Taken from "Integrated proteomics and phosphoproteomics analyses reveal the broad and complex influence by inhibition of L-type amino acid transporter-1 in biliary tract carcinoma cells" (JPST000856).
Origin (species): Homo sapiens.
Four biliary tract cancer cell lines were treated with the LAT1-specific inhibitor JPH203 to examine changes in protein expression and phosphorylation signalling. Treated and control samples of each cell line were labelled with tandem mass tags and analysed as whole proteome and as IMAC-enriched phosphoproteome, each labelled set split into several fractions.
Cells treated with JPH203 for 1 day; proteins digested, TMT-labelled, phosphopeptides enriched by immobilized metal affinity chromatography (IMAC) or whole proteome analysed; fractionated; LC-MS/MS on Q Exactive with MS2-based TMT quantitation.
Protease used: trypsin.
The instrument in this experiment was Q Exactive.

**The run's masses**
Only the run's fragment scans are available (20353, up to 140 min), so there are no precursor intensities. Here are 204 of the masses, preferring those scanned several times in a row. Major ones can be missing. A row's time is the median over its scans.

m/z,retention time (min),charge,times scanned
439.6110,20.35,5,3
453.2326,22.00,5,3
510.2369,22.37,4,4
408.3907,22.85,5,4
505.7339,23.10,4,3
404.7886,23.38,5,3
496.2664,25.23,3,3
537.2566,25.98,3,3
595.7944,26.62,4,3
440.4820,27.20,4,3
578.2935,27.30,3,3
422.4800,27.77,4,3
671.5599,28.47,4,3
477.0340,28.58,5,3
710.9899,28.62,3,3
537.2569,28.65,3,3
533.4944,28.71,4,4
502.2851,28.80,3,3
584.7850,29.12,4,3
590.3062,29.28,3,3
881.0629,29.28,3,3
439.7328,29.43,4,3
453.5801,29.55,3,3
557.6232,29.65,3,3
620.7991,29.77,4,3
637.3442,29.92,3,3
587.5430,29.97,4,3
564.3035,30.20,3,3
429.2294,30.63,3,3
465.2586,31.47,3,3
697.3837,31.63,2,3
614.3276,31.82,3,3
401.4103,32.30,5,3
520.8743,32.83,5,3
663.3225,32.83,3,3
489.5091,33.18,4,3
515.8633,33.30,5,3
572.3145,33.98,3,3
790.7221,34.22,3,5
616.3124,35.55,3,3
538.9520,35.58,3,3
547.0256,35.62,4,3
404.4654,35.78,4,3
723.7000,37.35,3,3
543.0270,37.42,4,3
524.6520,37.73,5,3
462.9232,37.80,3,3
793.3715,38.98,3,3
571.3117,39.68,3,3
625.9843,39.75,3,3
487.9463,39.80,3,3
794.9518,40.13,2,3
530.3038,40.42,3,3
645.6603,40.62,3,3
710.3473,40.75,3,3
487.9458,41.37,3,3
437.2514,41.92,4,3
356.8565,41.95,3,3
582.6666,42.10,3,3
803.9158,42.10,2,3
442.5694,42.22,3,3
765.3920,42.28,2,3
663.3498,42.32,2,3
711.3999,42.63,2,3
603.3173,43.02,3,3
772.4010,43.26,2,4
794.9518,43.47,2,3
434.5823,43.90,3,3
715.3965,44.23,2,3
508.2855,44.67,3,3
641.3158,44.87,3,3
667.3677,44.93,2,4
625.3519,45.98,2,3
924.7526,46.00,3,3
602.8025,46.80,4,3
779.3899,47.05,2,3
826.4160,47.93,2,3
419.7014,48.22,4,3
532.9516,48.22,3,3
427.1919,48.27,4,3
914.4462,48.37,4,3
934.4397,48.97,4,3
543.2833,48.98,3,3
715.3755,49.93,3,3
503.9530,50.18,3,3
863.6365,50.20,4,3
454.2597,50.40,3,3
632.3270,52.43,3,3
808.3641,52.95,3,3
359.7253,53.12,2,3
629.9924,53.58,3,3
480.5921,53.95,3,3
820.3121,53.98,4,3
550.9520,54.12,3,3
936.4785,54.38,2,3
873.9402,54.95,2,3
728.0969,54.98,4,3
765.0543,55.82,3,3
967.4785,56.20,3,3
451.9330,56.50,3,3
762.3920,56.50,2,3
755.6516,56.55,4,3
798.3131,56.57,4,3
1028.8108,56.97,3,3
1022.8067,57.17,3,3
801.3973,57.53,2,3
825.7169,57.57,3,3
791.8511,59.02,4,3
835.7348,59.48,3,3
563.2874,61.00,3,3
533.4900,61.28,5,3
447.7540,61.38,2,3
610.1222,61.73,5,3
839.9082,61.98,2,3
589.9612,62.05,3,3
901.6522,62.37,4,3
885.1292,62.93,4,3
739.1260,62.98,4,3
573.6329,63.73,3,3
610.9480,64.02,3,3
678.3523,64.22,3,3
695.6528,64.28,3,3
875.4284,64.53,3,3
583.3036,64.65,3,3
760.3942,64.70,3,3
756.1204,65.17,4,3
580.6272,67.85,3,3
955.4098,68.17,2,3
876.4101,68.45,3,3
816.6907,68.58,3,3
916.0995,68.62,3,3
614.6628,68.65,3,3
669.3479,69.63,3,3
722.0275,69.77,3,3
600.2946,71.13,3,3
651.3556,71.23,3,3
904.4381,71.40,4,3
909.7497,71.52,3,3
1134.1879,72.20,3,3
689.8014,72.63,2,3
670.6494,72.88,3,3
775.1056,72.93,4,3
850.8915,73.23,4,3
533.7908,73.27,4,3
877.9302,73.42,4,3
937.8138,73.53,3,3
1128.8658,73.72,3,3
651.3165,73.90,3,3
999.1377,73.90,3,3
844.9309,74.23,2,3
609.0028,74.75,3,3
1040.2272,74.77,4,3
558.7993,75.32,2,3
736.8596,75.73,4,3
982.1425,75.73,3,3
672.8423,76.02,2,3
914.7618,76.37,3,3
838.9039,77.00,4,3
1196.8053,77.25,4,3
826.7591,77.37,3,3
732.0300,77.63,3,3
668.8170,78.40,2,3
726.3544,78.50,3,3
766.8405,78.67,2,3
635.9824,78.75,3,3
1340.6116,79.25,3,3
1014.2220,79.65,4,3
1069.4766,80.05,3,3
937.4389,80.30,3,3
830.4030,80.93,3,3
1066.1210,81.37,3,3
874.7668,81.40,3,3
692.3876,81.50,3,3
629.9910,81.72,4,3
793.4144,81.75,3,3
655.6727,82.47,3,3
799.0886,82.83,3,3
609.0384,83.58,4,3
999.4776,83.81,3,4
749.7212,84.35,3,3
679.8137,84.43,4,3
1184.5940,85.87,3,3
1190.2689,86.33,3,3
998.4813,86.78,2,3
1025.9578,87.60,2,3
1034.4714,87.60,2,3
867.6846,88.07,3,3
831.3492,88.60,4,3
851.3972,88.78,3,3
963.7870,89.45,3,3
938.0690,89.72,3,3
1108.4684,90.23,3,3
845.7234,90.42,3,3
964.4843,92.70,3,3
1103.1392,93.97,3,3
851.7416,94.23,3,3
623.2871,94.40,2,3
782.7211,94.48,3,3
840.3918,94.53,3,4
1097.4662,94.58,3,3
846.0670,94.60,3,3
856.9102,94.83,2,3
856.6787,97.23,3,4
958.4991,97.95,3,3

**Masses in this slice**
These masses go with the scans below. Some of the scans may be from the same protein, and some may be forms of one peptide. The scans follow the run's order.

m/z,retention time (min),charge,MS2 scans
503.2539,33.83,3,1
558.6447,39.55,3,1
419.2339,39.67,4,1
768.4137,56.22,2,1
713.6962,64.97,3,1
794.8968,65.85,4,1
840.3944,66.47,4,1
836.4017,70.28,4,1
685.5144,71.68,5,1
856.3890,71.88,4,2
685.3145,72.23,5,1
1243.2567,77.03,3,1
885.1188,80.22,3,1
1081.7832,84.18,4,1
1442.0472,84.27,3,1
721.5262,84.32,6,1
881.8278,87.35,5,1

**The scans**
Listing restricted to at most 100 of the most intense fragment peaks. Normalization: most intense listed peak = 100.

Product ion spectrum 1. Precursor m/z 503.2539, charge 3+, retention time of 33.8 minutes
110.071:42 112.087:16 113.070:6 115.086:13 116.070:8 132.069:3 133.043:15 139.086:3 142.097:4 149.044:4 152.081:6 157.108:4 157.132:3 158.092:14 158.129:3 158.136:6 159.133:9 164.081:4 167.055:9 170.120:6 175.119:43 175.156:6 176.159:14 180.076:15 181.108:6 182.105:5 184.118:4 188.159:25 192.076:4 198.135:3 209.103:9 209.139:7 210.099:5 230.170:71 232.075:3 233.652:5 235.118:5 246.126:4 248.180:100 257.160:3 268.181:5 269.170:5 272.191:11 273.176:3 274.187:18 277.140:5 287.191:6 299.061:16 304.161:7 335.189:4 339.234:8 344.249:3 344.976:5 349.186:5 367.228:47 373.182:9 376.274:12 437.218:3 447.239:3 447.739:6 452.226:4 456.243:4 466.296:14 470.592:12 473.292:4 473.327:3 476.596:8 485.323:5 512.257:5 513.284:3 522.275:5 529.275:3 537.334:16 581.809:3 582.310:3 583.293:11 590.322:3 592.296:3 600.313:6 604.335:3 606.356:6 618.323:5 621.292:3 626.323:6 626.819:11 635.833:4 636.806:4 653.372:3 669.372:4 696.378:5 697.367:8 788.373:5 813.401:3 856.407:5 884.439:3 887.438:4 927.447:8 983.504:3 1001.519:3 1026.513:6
Top hit: (+229.16)-HVAC(+57.02)LARS(+79.97)ER - 0.99
Peaks accounted for: 110.071 (immonium H), 112.087 (immonium R-17), 133.043 (immonium C(cam)), 157.108 (y1-18), 158.092 (y1-17), 175.119 (y1), 184.118 (b1(2+)), 230.170 (whole tag), 233.652 (b2(2+)), 269.170 (b3(2+)), 304.161 (y2), 339.234 (a1), 349.186 (b4(2+)), 367.228 (b1), 373.182 (y3-98), 437.218 (y7-98(2+)), 466.296 (b2), 470.592 (p-98(3+)), 522.275 (y9-98(2+)), 537.334 (b3), 618.323 (b9-98(2+)), 669.372 (a4), 697.367 (b4)

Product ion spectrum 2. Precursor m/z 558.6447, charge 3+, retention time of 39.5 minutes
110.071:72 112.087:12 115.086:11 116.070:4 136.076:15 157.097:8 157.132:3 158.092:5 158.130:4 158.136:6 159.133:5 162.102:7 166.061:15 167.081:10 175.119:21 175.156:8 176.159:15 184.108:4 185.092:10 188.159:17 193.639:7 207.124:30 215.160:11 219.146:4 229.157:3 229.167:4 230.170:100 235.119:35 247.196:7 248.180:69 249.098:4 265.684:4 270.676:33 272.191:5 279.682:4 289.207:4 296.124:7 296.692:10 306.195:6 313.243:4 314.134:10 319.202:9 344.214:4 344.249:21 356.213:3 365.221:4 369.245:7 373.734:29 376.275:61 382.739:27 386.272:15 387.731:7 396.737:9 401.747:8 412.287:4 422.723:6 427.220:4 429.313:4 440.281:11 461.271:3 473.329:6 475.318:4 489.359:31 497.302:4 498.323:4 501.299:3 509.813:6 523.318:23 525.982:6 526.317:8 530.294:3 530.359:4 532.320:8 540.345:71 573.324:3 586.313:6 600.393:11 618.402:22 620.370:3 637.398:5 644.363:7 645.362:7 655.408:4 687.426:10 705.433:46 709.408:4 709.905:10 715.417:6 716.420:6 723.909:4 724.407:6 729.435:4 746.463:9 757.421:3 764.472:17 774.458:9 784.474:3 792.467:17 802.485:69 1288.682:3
Top hit: (+229.16)-RAT(+79.97)PHPSELK(+229.16) - 0.99
Peaks accounted for: 110.071 (immonium H), 112.087 (immonium R-17), 193.639 (b1(2+)), 229.157 (b2(2+)), 230.170 (whole tag), 270.676 (b3-98(2+)), 296.124 (internal-PSE-18), 314.134 (internal-PSE), 319.202 (b4-98(2+)), 344.214 (y4-18(2+)), 376.275 (y1), 386.272 (b1), 387.731 (b5-98(2+)), 401.747 (y5(2+)), 427.220 (internal-PSEL), 429.313 (a2), 440.281 (b2-17), 461.271 (y6-18(2+)), 489.359 (y2), 525.982 (p-98(3+)), 526.317 (p-98(3+) iso1), 540.345 (b3-98), 600.393 (y3-18), 618.402 (y3), 637.398 (b4-98), 687.426 (y4-18), 705.433 (y4), 774.458 (b5-98), 784.474 (y5-18), 802.485 (y5)

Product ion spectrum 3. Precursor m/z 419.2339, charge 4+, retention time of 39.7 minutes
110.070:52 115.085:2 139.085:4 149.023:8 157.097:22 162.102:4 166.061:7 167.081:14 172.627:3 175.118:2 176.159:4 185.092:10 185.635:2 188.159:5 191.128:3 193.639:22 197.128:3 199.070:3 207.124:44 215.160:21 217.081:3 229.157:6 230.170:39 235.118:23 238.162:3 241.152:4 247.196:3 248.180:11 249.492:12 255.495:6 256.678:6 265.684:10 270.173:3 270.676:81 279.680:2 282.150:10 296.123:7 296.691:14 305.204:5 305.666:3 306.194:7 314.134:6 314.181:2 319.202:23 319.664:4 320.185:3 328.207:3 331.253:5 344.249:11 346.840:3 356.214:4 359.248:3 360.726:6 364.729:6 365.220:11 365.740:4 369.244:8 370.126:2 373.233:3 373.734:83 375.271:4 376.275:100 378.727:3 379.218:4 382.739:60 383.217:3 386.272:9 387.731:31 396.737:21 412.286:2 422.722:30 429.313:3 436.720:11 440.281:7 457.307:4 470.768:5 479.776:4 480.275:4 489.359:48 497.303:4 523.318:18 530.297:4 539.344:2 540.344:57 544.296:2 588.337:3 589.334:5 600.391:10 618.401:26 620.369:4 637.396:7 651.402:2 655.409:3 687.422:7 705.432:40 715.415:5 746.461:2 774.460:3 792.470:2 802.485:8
Same neutral mass as scan 2, in a different charge state and at about the same time. Shared peaks include that scan's b1, b1(2+), b2(2+), y1, y2, y3, y4 and y5.
Top hit: (+229.16)-RAT(+79.97)PHPSELK(+229.16) - 0.99
Peaks accounted for: 110.070 (immonium H), 157.097 (internal-PS-28), 167.081 (internal-PS-18), 185.092 (internal-PS), 193.639 (b1(2+)), 199.070 (internal-SE-18), 207.124 (internal-PH-28), 217.081 (internal-SE), 229.157 (b2(2+)), 230.170 (whole tag), 235.118 (internal-PH), 270.676 (b3-98(2+)), 296.123 (internal-PSE-18), 314.134 (internal-PSE), 319.202 (b4-98(2+)), 319.664 (b3(2+)), 359.248 (y1-17), 376.275 (y1), 386.272 (b1), 387.731 (b5-98(2+)), 429.313 (a2), 436.720 (b5(2+)), 440.281 (b2-17), 457.307 (b2), 479.776 (b7-98(2+)), 480.275 (b7-98(2+) iso1), 489.359 (y2), 540.344 (b3-98), 544.296 (b8-98(2+)), 600.391 (y3-18), 618.401 (y3), 637.396 (b4-98), 687.422 (y4-18), 705.432 (y4), 774.460 (b5-98), 802.485 (y5)

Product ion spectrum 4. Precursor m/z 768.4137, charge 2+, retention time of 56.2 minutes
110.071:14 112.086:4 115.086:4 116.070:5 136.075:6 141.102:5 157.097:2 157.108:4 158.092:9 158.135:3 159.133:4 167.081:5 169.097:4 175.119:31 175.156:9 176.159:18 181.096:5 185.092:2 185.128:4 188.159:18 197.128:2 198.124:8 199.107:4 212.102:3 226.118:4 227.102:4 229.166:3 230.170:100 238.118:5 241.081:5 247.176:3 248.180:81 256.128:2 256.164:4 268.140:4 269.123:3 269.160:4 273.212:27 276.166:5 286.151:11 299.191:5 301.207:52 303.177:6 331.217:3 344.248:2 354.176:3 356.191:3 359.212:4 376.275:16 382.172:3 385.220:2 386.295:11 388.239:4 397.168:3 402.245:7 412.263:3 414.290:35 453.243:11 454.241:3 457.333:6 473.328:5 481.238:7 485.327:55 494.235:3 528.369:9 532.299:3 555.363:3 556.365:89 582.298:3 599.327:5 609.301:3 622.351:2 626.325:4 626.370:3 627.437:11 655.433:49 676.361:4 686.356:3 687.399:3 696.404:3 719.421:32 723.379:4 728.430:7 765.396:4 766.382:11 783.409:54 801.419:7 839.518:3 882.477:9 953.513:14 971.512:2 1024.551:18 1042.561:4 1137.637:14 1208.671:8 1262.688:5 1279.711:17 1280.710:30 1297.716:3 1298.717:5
Top hit: (+229.16)-ALAAVPSAGS(+79.97)VQR - 0.95
Peaks accounted for: 112.086 (immonium R-17), 157.097 (internal-PS-28), 157.108 (y1-18), 158.092 (y1-17), 167.081 (internal-PS-18), 175.119 (y1), 185.092 (internal-PS), 185.128 (internal-LA), 197.128 (internal-VP), 230.170 (whole tag), 238.118 (internal-PSA-18), 256.128 (internal-PSA), 256.164 (internal-LAA), 273.212 (a1), 286.151 (y2-17), 301.207 (b1), 303.177 (y2), 385.220 (y3-17), 386.295 (a2), 402.245 (y3), 414.290 (b2), 457.333 (a3), 485.327 (b3), 528.369 (a4), 556.365 (b4), 599.327 (y6-98), 609.301 (y12-18(2+)), 627.437 (a5), 655.433 (b5), 686.356 (y7-98), 719.421 (p-98(2+)), 783.409 (y8-98), 839.518 (b7), 882.477 (y9-98), 953.513 (y10-98), 1024.551 (y11-98), 1137.637 (y12-98)

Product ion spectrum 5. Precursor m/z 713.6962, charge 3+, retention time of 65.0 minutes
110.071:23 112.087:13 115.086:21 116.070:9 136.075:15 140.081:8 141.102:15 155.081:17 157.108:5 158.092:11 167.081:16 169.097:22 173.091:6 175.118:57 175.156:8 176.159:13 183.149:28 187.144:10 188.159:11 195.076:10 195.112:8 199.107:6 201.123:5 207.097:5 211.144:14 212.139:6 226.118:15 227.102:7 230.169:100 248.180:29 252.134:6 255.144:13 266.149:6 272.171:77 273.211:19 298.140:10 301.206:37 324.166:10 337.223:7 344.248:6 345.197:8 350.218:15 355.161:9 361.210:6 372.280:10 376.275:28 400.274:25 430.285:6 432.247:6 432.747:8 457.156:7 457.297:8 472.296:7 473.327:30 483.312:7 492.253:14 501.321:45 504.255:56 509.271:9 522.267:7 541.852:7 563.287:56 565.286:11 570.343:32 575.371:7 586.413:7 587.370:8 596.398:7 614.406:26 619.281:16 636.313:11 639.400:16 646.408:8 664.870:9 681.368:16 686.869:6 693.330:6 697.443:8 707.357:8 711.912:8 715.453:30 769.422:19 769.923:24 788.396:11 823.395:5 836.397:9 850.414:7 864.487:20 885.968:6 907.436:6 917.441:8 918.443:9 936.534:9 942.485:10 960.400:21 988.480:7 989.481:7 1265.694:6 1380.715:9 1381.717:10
Top hit: (+229.16)-AVTITPLRPEDDYS(+79.97)PR - 0.99
Peaks accounted for: 112.087 (immonium R-17), 136.075 (immonium Y), 157.108 (y1-18), 158.092 (y1-17), 175.118 (y1), 230.169 (whole tag), 255.144 (y2-17), 272.171 (y2), 273.211 (a1), 301.206 (b1), 372.280 (a2), 400.274 (b2), 457.156 (internal-PEDD), 473.327 (a3), 483.312 (b3-18), 501.321 (b3), 504.255 (y4-98), 586.413 (a4), 596.398 (b4-18), 614.406 (b4), 619.281 (y5-98), 697.443 (b5-18), 711.912 (b11(2+)), 715.453 (b5), 769.422 (b12(2+)), 769.923 (b12(2+) iso1), 960.400 (y8-98)

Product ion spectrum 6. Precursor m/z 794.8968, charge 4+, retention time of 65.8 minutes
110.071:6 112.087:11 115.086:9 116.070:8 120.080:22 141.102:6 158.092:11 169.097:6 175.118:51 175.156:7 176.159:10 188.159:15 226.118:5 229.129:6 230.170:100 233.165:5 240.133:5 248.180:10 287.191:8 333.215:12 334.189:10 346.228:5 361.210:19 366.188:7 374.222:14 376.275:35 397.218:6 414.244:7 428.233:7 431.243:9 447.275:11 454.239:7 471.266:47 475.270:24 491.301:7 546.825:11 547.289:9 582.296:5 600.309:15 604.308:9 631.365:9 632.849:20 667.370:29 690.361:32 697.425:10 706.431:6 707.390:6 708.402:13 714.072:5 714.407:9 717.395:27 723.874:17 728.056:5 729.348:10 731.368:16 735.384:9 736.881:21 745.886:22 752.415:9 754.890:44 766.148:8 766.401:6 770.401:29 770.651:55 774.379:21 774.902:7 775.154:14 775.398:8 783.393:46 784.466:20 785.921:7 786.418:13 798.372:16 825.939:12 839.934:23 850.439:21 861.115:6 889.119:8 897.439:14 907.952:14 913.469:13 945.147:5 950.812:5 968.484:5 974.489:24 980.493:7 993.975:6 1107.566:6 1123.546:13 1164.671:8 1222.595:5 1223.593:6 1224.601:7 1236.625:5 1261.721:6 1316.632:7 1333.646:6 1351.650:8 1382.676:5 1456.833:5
Top hit: (+229.16)-GSTPYK(+229.16)GDDEGIFISRVS(+79.97)EEGPAAR - 0.98
Peaks accounted for: 112.087 (immonium R-17), 120.080 (immonium F), 141.102 (internal-PA-28), 158.092 (y1-17), 169.097 (internal-PA), 175.118 (y1), 226.118 (internal-GPA), 229.129 (y2-17), 230.170 (whole tag), 240.133 (internal-PAA), 287.191 (b1), 346.228 (a2), 374.222 (b2), 397.218 (y4-17), 414.244 (y4), 447.275 (a3), 454.239 (y5-17), 471.266 (y5), 475.270 (b3), 546.825 (b6(2+)), 582.296 (y6-18), 600.309 (y6), 632.849 (b8(2+)), 690.361 (b9(2+)), 707.390 (a5), 728.056 (b16(3+)), 729.348 (y7), 735.384 (b5), 754.890 (b10(2+)), 770.401 (p-98(4+)), 770.651 (p-98(4+) iso1), 783.393 (b11(2+)), 785.921 (y15-98(2+)), 786.418 (y15-98(2+) iso1), 798.372 (y8-98), 839.934 (b12(2+)), 850.439 (y16-98(2+)), 897.439 (y9-98), 907.952 (y17-98(2+)), 913.469 (b13(2+)), 993.975 (y19-98(2+)), 1224.601 (b18(2+))

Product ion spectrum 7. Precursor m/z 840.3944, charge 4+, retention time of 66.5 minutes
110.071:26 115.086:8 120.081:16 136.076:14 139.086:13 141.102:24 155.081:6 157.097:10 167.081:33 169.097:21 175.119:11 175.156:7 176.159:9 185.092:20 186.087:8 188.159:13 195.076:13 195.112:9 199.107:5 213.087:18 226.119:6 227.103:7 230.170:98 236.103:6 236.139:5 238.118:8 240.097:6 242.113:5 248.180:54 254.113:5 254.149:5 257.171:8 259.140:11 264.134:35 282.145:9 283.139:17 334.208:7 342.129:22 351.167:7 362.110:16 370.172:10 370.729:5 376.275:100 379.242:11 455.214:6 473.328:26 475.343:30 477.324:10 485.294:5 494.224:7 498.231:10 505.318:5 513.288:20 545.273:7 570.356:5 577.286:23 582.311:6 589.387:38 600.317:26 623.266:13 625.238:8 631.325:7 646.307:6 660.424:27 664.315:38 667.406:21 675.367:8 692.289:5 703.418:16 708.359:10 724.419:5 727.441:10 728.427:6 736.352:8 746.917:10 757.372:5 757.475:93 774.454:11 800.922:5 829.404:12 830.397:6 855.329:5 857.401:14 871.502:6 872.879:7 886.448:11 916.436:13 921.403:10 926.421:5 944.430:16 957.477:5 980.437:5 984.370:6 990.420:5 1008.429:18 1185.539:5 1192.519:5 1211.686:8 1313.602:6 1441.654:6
Top hit: (+229.16)-M(+15.99)AESPC(+57.02)SPSGQQPPS(+79.97)PPSPDELPANVK(+229.16) - 0.70; or (+229.16)-M(+15.99)AESPC(+57.02)SPSGQQPPSPPS(+79.97)PDELPANVK(+229.16) - 0.15
Peaks accounted for, assuming the first: 230.170 (whole tag), 242.113 (internal-PSG), 264.134 (internal-PPS-18), 282.145 (internal-PPS), 283.139 (internal-PAN), 342.129 (internal-PDE), 362.110 (internal-PPS(+79.97)), 370.172 (internal-PSGQ), 370.729 (y5-17(2+)), 376.275 (y1), 379.242 (y5(2+)), 455.214 (internal-PDEL), 475.343 (y2), 494.224 (internal-PPSPD), 498.231 (internal-PSGQQ), 513.288 (b3-64), 577.286 (b3), 589.387 (y3), 600.317 (b4-64), 623.266 (internal-PPSPDE), 646.307 (b4-18), 660.424 (y4), 664.315 (b4), 746.917 (y12(2+)), 757.475 (y5), 857.401 (b6-64), 921.403 (b6), 944.430 (b7-64), 980.437 (a7), 990.420 (b7-18), 1008.429 (b7), 1185.539 (b10-64), 1192.519 (b9), 1211.686 (y9), 1313.602 (b11-64), 1441.654 (b12-64)

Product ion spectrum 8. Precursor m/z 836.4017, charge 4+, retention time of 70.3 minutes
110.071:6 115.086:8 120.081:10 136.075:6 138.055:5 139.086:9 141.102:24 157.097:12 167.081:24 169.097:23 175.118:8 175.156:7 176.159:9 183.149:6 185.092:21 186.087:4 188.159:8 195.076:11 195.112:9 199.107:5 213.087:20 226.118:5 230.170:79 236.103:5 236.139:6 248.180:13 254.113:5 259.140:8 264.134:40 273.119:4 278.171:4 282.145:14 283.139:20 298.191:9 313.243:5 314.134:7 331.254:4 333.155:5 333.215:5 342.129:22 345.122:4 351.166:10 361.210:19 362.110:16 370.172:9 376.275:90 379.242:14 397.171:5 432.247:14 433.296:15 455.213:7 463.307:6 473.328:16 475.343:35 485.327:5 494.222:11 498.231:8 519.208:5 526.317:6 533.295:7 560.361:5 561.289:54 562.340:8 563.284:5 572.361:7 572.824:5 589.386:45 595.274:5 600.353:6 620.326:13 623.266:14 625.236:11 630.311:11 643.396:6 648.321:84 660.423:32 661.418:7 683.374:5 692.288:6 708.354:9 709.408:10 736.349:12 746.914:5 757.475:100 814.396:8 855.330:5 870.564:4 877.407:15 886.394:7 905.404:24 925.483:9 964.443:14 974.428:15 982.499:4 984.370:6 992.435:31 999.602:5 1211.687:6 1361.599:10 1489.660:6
Top hit: (+229.16)-MAESPC(+57.02)SPSGQQPPSPPS(+79.97)PDELPANVK(+229.16) - 0.80; or (+229.16)-MAESPC(+57.02)SPSGQQPPS(+79.97)PPSPDELPANVK(+229.16) - 0.20
Peaks accounted for, assuming the first: 141.102 (internal-PA-28), 157.097 (internal-SP-28), 167.081 (internal-SP-18), 169.097 (internal-PA), 185.092 (internal-SP), 186.087 (internal-GQ), 195.112 (internal-PP), 213.087 (internal-PD), 226.118 (internal-QP), 230.170 (whole tag), 264.134 (internal-PPS-18), 273.119 (internal-SGQ), 282.145 (internal-PPS), 283.139 (internal-PAN), 314.134 (internal-ESP), 333.215 (a1), 342.129 (internal-PDE), 345.122 (internal-SPC(+57.02)), 361.210 (b1), 362.110 (internal-PPS(+79.97)), 370.172 (internal-PSGQ), 376.275 (y1), 379.242 (y5(2+)), 432.247 (b2), 455.213 (internal-PDEL), 475.343 (y2), 498.231 (internal-PSGQQ), 533.295 (a3), 561.289 (b3), 572.361 (y3-17), 589.386 (y3), 620.326 (a4), 630.311 (b4-18), 643.396 (y4-17), 648.321 (b4), 660.423 (y4), 757.475 (y5), 870.564 (y6), 877.407 (a6), 905.404 (b6), 964.443 (a7), 974.428 (b7-18), 992.435 (b7), 999.602 (y7), 1211.687 (y9), 1361.599 (b11), 1489.660 (b12)

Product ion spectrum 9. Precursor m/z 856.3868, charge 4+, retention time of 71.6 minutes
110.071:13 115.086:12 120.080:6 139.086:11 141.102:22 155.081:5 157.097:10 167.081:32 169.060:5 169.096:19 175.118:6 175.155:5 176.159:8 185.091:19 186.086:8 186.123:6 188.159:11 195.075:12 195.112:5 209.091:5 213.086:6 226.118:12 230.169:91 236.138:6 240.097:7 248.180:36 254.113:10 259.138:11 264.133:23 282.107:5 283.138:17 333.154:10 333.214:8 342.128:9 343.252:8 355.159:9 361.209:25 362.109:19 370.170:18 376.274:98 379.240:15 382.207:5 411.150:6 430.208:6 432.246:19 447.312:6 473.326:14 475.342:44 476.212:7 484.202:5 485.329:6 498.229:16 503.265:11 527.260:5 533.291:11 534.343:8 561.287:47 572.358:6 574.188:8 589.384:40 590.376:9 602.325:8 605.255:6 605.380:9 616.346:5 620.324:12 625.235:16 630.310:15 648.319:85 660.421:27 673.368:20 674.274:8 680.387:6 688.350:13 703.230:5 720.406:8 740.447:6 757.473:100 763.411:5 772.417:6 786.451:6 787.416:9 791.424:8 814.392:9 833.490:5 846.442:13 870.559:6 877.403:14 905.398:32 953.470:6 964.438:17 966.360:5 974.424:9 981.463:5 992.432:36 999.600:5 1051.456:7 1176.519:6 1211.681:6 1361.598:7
Top hit: (+229.16)-MAESPC(+57.02)SPSGQQPPS(+79.97)PPS(+79.97)PDELPANVK(+229.16) - 0.80; or (+229.16)-MAESPC(+57.02)SPS(+79.97)GQQPPS(+79.97)PPSPDELPANVK(+229.16) - 0.05
Peaks accounted for, assuming the first: 141.102 (internal-PA-28), 157.097 (internal-SP-28), 167.081 (internal-SP-18), 169.096 (internal-PA), 185.091 (internal-SP), 186.086 (internal-GQ), 195.112 (internal-PP), 213.086 (internal-PD), 226.118 (internal-QP), 230.169 (whole tag), 283.138 (internal-PAN), 333.214 (a1), 342.128 (internal-PDE), 361.209 (b1), 362.109 (internal-PPS(+79.97)), 370.170 (internal-PSGQ), 376.274 (y1), 379.240 (y5(2+)), 382.207 (internal-PANV), 432.246 (b2), 475.342 (y2), 498.229 (internal-PSGQQ), 533.291 (a3), 561.287 (b3), 572.358 (y3-17), 574.188 (internal-PPS(+79.97)PD), 589.384 (y3), 620.324 (a4), 630.310 (b4-18), 648.319 (b4), 660.421 (y4), 703.230 (internal-PPS(+79.97)PDE), 740.447 (y5-17), 757.473 (y5), 870.559 (y6), 877.403 (a6), 905.398 (b6), 964.438 (a7), 974.424 (b7-18), 992.432 (b7), 999.600 (y7), 1176.519 (b9), 1211.681 (y9), 1361.598 (b11)

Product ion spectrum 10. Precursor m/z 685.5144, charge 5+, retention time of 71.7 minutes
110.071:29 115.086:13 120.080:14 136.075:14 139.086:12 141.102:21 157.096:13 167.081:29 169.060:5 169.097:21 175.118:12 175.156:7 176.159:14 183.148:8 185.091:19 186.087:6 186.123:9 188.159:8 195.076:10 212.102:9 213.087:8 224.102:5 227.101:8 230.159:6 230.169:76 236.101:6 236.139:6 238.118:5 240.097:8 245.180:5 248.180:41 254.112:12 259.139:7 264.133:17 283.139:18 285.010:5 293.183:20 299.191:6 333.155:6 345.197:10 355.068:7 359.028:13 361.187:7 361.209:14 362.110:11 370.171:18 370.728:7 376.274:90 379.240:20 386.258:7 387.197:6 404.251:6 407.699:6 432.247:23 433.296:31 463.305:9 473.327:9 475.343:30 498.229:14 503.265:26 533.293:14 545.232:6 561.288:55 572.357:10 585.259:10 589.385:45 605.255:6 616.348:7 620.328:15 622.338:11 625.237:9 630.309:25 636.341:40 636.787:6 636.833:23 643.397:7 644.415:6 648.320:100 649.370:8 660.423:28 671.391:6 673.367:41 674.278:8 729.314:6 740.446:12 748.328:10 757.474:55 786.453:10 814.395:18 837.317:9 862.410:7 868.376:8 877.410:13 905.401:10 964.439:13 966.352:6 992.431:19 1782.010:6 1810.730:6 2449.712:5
Top hit: (+229.16)-MAESPC(+57.02)SPSGQQPPS(+79.97)PPS(+79.97)PDELPANVK(+229.16) isolated at M+1 - 0.45; or (+229.16)-MAESPC(+57.02)SPS(+79.97)GQQPPS(+79.97)PPSPDELPANVK(+229.16) isolated at M+1 - 0.20; or (+229.16)-MAESPC(+57.02)SPS(+79.97)GQQPPSPPS(+79.97)PDELPANVK(+229.16) isolated at M+1 - 0.10
Peaks accounted for, assuming the first: 230.169 (whole tag), 283.139 (internal-PAN), 361.209 (b1), 362.110 (internal-PPS(+79.97)), 370.171 (internal-PSGQ), 370.728 (y5-17(2+)), 376.274 (y1), 379.240 (y5(2+)), 404.251 (a2), 432.247 (b2), 475.343 (y2), 498.229 (internal-PSGQQ), 533.293 (a3), 561.288 (b3), 572.357 (y3-17), 589.385 (y3), 620.328 (a4), 630.309 (b4-18), 643.397 (y4-17), 648.320 (b4), 660.423 (y4), 740.446 (y5-17), 757.474 (y5), 877.410 (a6), 905.401 (b6), 964.439 (a7), 992.431 (b7)

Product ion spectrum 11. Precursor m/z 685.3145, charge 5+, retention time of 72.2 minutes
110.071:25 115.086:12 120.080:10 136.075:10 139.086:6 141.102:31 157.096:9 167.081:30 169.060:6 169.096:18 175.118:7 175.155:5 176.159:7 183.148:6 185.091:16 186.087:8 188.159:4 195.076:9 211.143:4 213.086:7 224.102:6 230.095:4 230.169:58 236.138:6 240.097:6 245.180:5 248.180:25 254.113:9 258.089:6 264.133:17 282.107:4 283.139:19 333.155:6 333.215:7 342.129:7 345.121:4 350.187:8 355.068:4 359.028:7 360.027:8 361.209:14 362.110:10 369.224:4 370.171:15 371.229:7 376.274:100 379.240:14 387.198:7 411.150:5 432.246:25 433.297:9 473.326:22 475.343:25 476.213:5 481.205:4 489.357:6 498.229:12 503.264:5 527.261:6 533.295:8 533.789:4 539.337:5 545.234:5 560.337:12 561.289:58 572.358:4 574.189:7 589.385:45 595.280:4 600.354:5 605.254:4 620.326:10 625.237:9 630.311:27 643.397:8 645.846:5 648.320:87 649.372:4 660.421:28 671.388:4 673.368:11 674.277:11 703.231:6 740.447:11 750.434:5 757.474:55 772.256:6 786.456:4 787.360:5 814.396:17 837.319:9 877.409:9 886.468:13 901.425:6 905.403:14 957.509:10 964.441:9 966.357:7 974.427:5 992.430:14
Top hit: (+229.16)-MAESPC(+57.02)SPSGQQPPS(+79.97)PPS(+79.97)PDELPANVK(+229.16) - 0.50; or (+229.16)-MAESPC(+57.02)SPS(+79.97)GQQPPS(+79.97)PPSPDELPANVK(+229.16) - 0.25; or (+229.16)-MAESPC(+57.02)SPS(+79.97)GQQPPSPPS(+79.97)PDELPANVK(+229.16) - 0.10
Peaks accounted for, assuming the first: 141.102 (internal-PA-28), 157.096 (internal-SP-28), 167.081 (internal-SP-18), 169.096 (internal-PA), 183.148 (internal-LP-28), 185.091 (internal-SP), 186.087 (internal-GQ), 211.143 (internal-LP), 213.086 (internal-PD), 230.095 (internal-PC(+57.02)-28), 230.169 (whole tag), 258.089 (internal-PC(+57.02)), 283.139 (internal-PAN), 333.215 (a1), 342.129 (internal-PDE), 345.121 (internal-SPC(+57.02)), 361.209 (b1), 362.110 (internal-PPS(+79.97)), 370.171 (internal-PSGQ), 376.274 (y1), 379.240 (y5(2+)), 432.246 (b2), 475.343 (y2), 498.229 (internal-PSGQQ), 533.295 (a3), 561.289 (b3), 572.358 (y3-17), 574.189 (internal-PPS(+79.97)PD), 589.385 (y3), 595.280 (internal-PSGQQP), 620.326 (a4), 630.311 (b4-18), 643.397 (y4-17), 648.320 (b4), 660.421 (y4), 703.231 (internal-PPS(+79.97)PDE), 740.447 (y5-17), 757.474 (y5), 877.409 (a6), 905.403 (b6), 964.441 (a7), 974.427 (b7-18), 992.430 (b7)

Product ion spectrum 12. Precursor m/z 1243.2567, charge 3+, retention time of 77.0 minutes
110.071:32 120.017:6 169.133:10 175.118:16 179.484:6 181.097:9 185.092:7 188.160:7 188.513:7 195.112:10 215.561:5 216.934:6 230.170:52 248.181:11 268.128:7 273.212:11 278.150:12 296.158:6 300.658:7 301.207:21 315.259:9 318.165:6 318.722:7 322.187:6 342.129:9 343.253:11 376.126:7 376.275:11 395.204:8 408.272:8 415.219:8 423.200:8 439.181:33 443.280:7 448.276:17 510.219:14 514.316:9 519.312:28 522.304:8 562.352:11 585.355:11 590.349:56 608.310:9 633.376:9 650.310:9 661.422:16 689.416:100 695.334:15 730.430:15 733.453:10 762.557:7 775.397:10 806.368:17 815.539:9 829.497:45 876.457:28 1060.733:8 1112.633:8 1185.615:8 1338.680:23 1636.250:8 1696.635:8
Top hit: (+229.16)-AFAAVPTSHPPEDAPAQPPT(+79.97)PGPAAS(+79.97)PEQLSFR - 0.60; or (+229.16)-AFAAVPTS(+79.97)HPPEDAPAQPPTPGPAAS(+79.97)PEQLSFR - 0.15; or (+229.16)-AFAAVPT(+79.97)SHPPEDAPAQPPTPGPAAS(+79.97)PEQLSFR - 0.10
Peaks accounted for, assuming the first: 110.071 (immonium H), 175.118 (y1), 230.170 (whole tag), 273.212 (a1), 301.207 (b1), 322.187 (y2), 342.129 (internal-PED), 376.126 (internal-PPT(+79.97)), 423.200 (internal-PTSH), 439.181 (internal-PPED), 448.276 (b2), 510.219 (internal-PPEDA), 519.312 (b3), 522.304 (y4), 562.352 (a4), 590.349 (b4), 661.422 (a5), 689.416 (b5), 775.397 (b13(2+)), 876.457 (y7), 1338.680 (y13-98)

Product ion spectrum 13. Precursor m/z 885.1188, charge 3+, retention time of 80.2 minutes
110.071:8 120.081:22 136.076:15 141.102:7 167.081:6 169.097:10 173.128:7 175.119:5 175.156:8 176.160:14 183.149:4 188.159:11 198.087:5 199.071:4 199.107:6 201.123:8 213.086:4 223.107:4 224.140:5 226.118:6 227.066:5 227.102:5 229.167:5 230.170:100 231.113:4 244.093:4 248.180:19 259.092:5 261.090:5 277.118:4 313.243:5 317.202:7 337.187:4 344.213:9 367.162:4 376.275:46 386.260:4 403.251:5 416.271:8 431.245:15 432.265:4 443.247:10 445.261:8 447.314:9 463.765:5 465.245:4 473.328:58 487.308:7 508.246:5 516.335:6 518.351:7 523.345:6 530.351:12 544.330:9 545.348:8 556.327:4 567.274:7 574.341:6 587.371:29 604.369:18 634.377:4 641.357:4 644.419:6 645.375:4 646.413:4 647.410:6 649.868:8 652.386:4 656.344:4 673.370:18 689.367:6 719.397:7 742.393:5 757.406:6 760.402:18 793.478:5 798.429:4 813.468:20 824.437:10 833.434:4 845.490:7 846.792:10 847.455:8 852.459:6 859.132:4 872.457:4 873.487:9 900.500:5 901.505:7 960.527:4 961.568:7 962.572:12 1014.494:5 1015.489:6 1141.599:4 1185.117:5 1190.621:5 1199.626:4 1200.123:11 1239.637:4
Top hit: (+229.16)-NSLESISS(+79.97)IDRELSPEGPGK(+229.16) - 0.80; or (+229.16)-NSLESIS(+79.97)SIDRELSPEGPGK(+229.16) - 0.05; or (+229.16)-NSLESISS(+79.97)IDRELSPEGGPK(+229.16) - 0.05
Peaks accounted for, assuming the first: 230.170 (whole tag), 344.213 (b1), 376.275 (y1), 403.251 (a2), 416.271 (y2-17), 431.245 (b2), 443.247 (internal-LESI), 516.335 (a3), 530.351 (y3), 544.330 (b3), 587.371 (y4), 641.357 (y10-17(2+)), 645.375 (a4), 649.868 (y10(2+)), 656.344 (b4-17), 673.370 (b4), 742.393 (b5-18), 760.402 (b5), 798.429 (y13-98(2+)), 813.468 (y6), 845.490 (a6), 852.459 (p-98(3+)), 873.487 (b6), 900.500 (y7), 960.527 (b7)

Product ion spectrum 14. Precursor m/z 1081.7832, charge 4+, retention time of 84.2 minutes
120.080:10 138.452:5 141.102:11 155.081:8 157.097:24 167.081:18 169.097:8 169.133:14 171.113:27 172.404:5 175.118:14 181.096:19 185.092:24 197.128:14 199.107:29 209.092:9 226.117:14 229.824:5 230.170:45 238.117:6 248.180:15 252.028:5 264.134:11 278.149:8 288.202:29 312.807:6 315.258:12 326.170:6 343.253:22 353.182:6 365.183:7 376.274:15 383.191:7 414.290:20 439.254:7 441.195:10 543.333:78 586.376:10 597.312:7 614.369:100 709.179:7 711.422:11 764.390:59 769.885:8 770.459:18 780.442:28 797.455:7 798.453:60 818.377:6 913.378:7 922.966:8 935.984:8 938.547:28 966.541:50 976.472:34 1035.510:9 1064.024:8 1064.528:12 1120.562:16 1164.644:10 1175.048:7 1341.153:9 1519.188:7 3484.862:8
Top hit: (+229.16)-LAEAPSPAPTPSPTPVEDLGPQTSTSPGRLS(+79.97)PDFAEELR - 0.50; or (+229.16)-LAEAPSPAPTPSPTPVEDLGPQTSTS(+79.97)PGRLSPDFAEELR - 0.20; or (+229.16)-LAEAPSPAPTPSPTPVEDLGPQTS(+79.97)TSPGRLSPDFAEELR - 0.05; or (+229.16)-LAEAPSPAPTPSPTPVEDLGPQT(+79.97)STSPGRLSPDFAEELR - 0.05
Peaks accounted for, assuming the first: 120.080 (immonium F), 141.102 (internal-AP-28), 155.081 (internal-GP), 157.097 (internal-PS-28), 167.081 (internal-PS-18), 169.097 (internal-AP), 169.133 (internal-PV-28), 171.113 (internal-LG), 175.118 (y1), 181.096 (internal-PT-18), 185.092 (internal-PS), 197.128 (internal-PV), 199.107 (internal-PT), 226.117 (internal-PQ), 230.170 (whole tag), 288.202 (y2), 315.258 (a1), 326.170 (internal-PVE), 343.253 (b1), 353.182 (internal-APSP), 383.191 (internal-PTPS), 414.290 (b2), 441.195 (internal-PVED), 543.333 (b3), 586.376 (a4), 614.369 (b4), 711.422 (b5), 764.390 (y6), 770.459 (a6), 780.442 (b6-18), 798.453 (b6), 818.377 (y22(3+)), 922.966 (y17-98(2+)), 938.547 (a8), 966.541 (b8), 976.472 (y8), 1035.510 (y19-98(2+)), 1064.024 (y20-98(2+)), 1064.528 (y20-98(2+) iso1), 1120.562 (y21-98(2+)), 1164.644 (b10)

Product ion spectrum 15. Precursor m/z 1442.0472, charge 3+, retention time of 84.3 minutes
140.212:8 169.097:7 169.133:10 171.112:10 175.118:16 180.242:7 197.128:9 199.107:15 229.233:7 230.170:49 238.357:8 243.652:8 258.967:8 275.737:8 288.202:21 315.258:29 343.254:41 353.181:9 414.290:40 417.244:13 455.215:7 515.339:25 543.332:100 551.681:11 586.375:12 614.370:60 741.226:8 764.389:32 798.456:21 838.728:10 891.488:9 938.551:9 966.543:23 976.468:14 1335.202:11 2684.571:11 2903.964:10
Top hit: (+229.16)-LAEAPSPAPTPSPTPVEDLGPQTSTSPGRLS(+79.97)PDFAEELR - 0.30; or (+229.16)-LAEAPSPAPTPSPTPVEDLGPQTSTS(+79.97)PGRLSPDFAEELR - 0.15; or (+229.16)-LAEAPSPAPTPS(+79.97)PTPVEDLGPQTSTSPGRLSPDFAEELR - 0.15; or (+229.16)-LAEAPSPAPT(+79.97)PSPTPVEDLGPQTSTSPGRLSPDFAEELR - 0.10
Peaks accounted for, assuming the first: 169.097 (internal-AP), 169.133 (internal-PV-28), 171.112 (internal-LG), 175.118 (y1), 197.128 (internal-PV), 199.107 (internal-PT), 230.170 (whole tag), 288.202 (y2), 315.258 (a1), 343.254 (b1), 353.181 (internal-APSP), 414.290 (b2), 417.244 (y3), 515.339 (a3), 543.332 (b3), 586.375 (a4), 614.370 (b4), 764.389 (y6), 798.456 (b6), 938.551 (a8), 966.543 (b8), 976.468 (y8)

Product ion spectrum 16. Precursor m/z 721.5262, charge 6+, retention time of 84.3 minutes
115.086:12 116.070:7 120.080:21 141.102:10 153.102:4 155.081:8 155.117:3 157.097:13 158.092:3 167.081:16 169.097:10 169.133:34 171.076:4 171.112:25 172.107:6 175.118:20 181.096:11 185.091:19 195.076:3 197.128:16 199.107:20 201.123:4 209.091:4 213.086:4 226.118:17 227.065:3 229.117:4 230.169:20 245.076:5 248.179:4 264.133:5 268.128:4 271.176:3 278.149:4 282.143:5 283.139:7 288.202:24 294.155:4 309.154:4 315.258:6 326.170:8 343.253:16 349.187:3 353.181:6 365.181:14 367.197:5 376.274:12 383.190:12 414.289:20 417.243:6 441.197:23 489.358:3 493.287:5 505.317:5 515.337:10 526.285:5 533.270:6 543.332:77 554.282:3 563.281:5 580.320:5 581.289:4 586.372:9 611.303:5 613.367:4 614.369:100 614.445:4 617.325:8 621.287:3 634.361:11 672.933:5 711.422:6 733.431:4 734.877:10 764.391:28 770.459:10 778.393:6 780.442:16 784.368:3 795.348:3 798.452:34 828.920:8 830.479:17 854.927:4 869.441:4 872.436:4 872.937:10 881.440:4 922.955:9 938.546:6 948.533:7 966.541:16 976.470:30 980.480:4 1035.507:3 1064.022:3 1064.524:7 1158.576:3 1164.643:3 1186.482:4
Top hit: (+229.16)-LAEAPSPAPTPSPTPVEDLGPQTSTSPGRLS(+79.97)PDFAEELR - 0.98
Peaks accounted for: 120.080 (immonium F), 141.102 (internal-AP-28), 155.081 (internal-GP), 157.097 (internal-PS-28), 158.092 (y1-17), 167.081 (internal-PS-18), 169.097 (internal-AP), 169.133 (internal-PV-28), 171.112 (internal-LG), 175.118 (y1), 181.096 (internal-PT-18), 185.091 (internal-PS), 197.128 (internal-PV), 199.107 (internal-PT), 201.123 (internal-VE-28), 213.086 (internal-PD), 226.118 (internal-PQ), 227.065 (internal-ED-18), 229.117 (internal-VE), 230.169 (whole tag), 245.076 (internal-ED), 264.133 (internal-PSP-18), 271.176 (y2-17), 282.143 (internal-PSP), 283.139 (internal-GPQ), 288.202 (y2), 315.258 (a1), 326.170 (internal-PVE), 343.253 (b1), 353.181 (internal-APSP), 367.197 (internal-PAPT), 383.190 (internal-PTPS), 414.289 (b2), 417.243 (y3), 441.197 (internal-PVED), 515.337 (a3), 543.332 (b3), 554.282 (internal-PVEDL), 581.289 (internal-PTPSPT), 586.372 (a4), 611.303 (internal-PVEDLG), 614.369 (b4), 617.325 (y5), 711.422 (b5), 734.877 (y13-98(2+)), 764.391 (y6), 770.459 (a6), 778.393 (y14-98(2+)), 780.442 (b6-18), 798.452 (b6), 828.920 (y15-98(2+)), 872.436 (y16-98(2+)), 922.955 (y17-98(2+)), 938.546 (a8), 948.533 (b8-18), 966.541 (b8), 976.470 (y8), 1035.507 (y19-98(2+)), 1064.022 (y20-98(2+)), 1064.524 (y20-98(2+) iso1), 1158.576 (y10-98), 1164.643 (b10)

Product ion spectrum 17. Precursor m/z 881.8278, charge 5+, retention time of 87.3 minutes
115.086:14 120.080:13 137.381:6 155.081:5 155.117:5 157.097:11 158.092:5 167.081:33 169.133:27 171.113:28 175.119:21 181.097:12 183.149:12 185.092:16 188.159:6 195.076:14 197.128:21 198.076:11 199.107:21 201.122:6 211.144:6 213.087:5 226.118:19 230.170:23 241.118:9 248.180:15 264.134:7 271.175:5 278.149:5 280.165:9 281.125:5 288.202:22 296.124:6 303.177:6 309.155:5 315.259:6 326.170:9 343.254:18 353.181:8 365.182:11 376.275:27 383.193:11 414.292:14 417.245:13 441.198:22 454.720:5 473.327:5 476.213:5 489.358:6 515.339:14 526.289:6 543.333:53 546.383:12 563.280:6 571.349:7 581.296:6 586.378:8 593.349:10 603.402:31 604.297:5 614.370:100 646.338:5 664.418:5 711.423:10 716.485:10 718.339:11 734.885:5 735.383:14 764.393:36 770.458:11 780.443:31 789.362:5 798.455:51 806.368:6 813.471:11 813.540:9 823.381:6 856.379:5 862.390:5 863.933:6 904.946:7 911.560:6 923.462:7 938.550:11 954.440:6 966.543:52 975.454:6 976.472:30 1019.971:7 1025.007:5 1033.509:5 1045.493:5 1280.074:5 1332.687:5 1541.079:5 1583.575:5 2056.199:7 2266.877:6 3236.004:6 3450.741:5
Top hit: (+229.16)-LAEAPSPAPTPSPTPVEDLGPQTSTS(+79.97)PGRLS(+79.97)PDFAEELR isolated at M+1 - 0.20; or (+229.16)-LAEAPSPAPT(+79.97)PSPTPVEDLGPQTSTSPGRLS(+79.97)PDFAEELR isolated at M+1 - 0.15; or (+229.16)-LAEAPSPAPTPS(+79.97)PTPVEDLGPQTSTSPGRLS(+79.97)PDFAEELR isolated at M+1 - 0.15; or (+229.16)-LAEAPSPAPTPSPT(+79.97)PVEDLGPQTSTSPGRLS(+79.97)PDFAEELR isolated at M+1 - 0.10
Peaks accounted for, assuming the first: 120.080 (immonium F), 158.092 (y1-17), 175.119 (y1), 230.170 (whole tag), 271.175 (y2-17), 288.202 (y2), 315.259 (a1), 326.170 (internal-PVE), 343.254 (b1), 353.181 (internal-APSP), 383.193 (internal-PTPS), 414.292 (b2), 417.245 (y3), 441.198 (internal-PVED), 515.339 (a3), 543.333 (b3), 581.296 (internal-PTPSPT), 586.378 (a4), 614.370 (b4), 711.423 (b5), 734.885 (y13-98(2+)), 735.383 (y13-98(2+) iso1), 764.393 (y6), 770.458 (a6), 780.443 (b6-18), 798.455 (b6), 862.390 (y7-17), 938.550 (a8), 966.543 (b8), 976.472 (y8), 1045.493 (y9-98)

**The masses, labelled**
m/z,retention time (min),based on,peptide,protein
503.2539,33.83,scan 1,(+229.16)-HVAC(+57.02)LARS(+79.97)ER,SCRIB
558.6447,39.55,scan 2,(+229.16)-RAT(+79.97)PHPSELK(+229.16),SCRIB
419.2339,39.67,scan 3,(+229.16)-RAT(+79.97)PHPSELK(+229.16),SCRIB
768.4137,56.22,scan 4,(+229.16)-ALAAVPSAGS(+79.97)VQR,SCRIB
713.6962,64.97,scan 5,(+229.16)-AVTITPLRPEDDYS(+79.97)PR,SCRIB
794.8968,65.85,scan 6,(+229.16)-GSTPYK(+229.16)GDDEGIFISRVS(+79.97)EEGPAAR,SCRIB
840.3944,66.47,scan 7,(+229.16)-M(+15.99)AESPC(+57.02)SPSGQQPPS(+79.97)PPSPDELPANVK(+229.16) (site uncertain),SCRIB
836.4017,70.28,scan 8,(+229.16)-MAESPC(+57.02)SPSGQQPPSPPS(+79.97)PDELPANVK(+229.16) (site uncertain),SCRIB
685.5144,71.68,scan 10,(+229.16)-MAESPC(+57.02)SPSGQQPPS(+79.97)PPS(+79.97)PDELPANVK(+229.16) isolated at M+1 (only a guess),"SCRIB, if the peptide is right"
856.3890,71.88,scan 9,(+229.16)-MAESPC(+57.02)SPSGQQPPS(+79.97)PPS(+79.97)PDELPANVK(+229.16) (site uncertain),SCRIB
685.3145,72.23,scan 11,(+229.16)-MAESPC(+57.02)SPSGQQPPS(+79.97)PPS(+79.97)PDELPANVK(+229.16) (only a guess),"SCRIB, if the peptide is right"
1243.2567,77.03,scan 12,(+229.16)-AFAAVPTSHPPEDAPAQPPT(+79.97)PGPAAS(+79.97)PEQLSFR (site uncertain),SCRIB
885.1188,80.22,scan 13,(+229.16)-NSLESISS(+79.97)IDRELSPEGPGK(+229.16) (site uncertain),SCRIB
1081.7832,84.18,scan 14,(+229.16)-LAEAPSPAPTPSPTPVEDLGPQTSTSPGRLS(+79.97)PDFAEELR (site uncertain),a variant or close relative of SCRIB
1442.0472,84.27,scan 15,(+229.16)-LAEAPSPAPTPSPTPVEDLGPQTSTSPGRLS(+79.97)PDFAEELR (only a guess),"a variant or close relative of SCRIB, if the peptide is right"
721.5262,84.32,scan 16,(+229.16)-LAEAPSPAPTPSPTPVEDLGPQTSTSPGRLS(+79.97)PDFAEELR,a variant or close relative of SCRIB
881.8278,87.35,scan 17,(+229.16)-LAEAPSPAPTPSPTPVEDLGPQTSTS(+79.97)PGRLS(+79.97)PDFAEELR isolated at M+1 (only a guess),"a variant or close relative of SCRIB, if the peptide is right"

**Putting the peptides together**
- Scans 1, 2, 3, 4, 5, 6, 7, 8, 9, 12, 13, 14 and 16: 9 peptides of Protein scribble homolog (SCRIB, Q14160) or of its close relatives. Scans 10, 11, 15 and 17 may belong here too.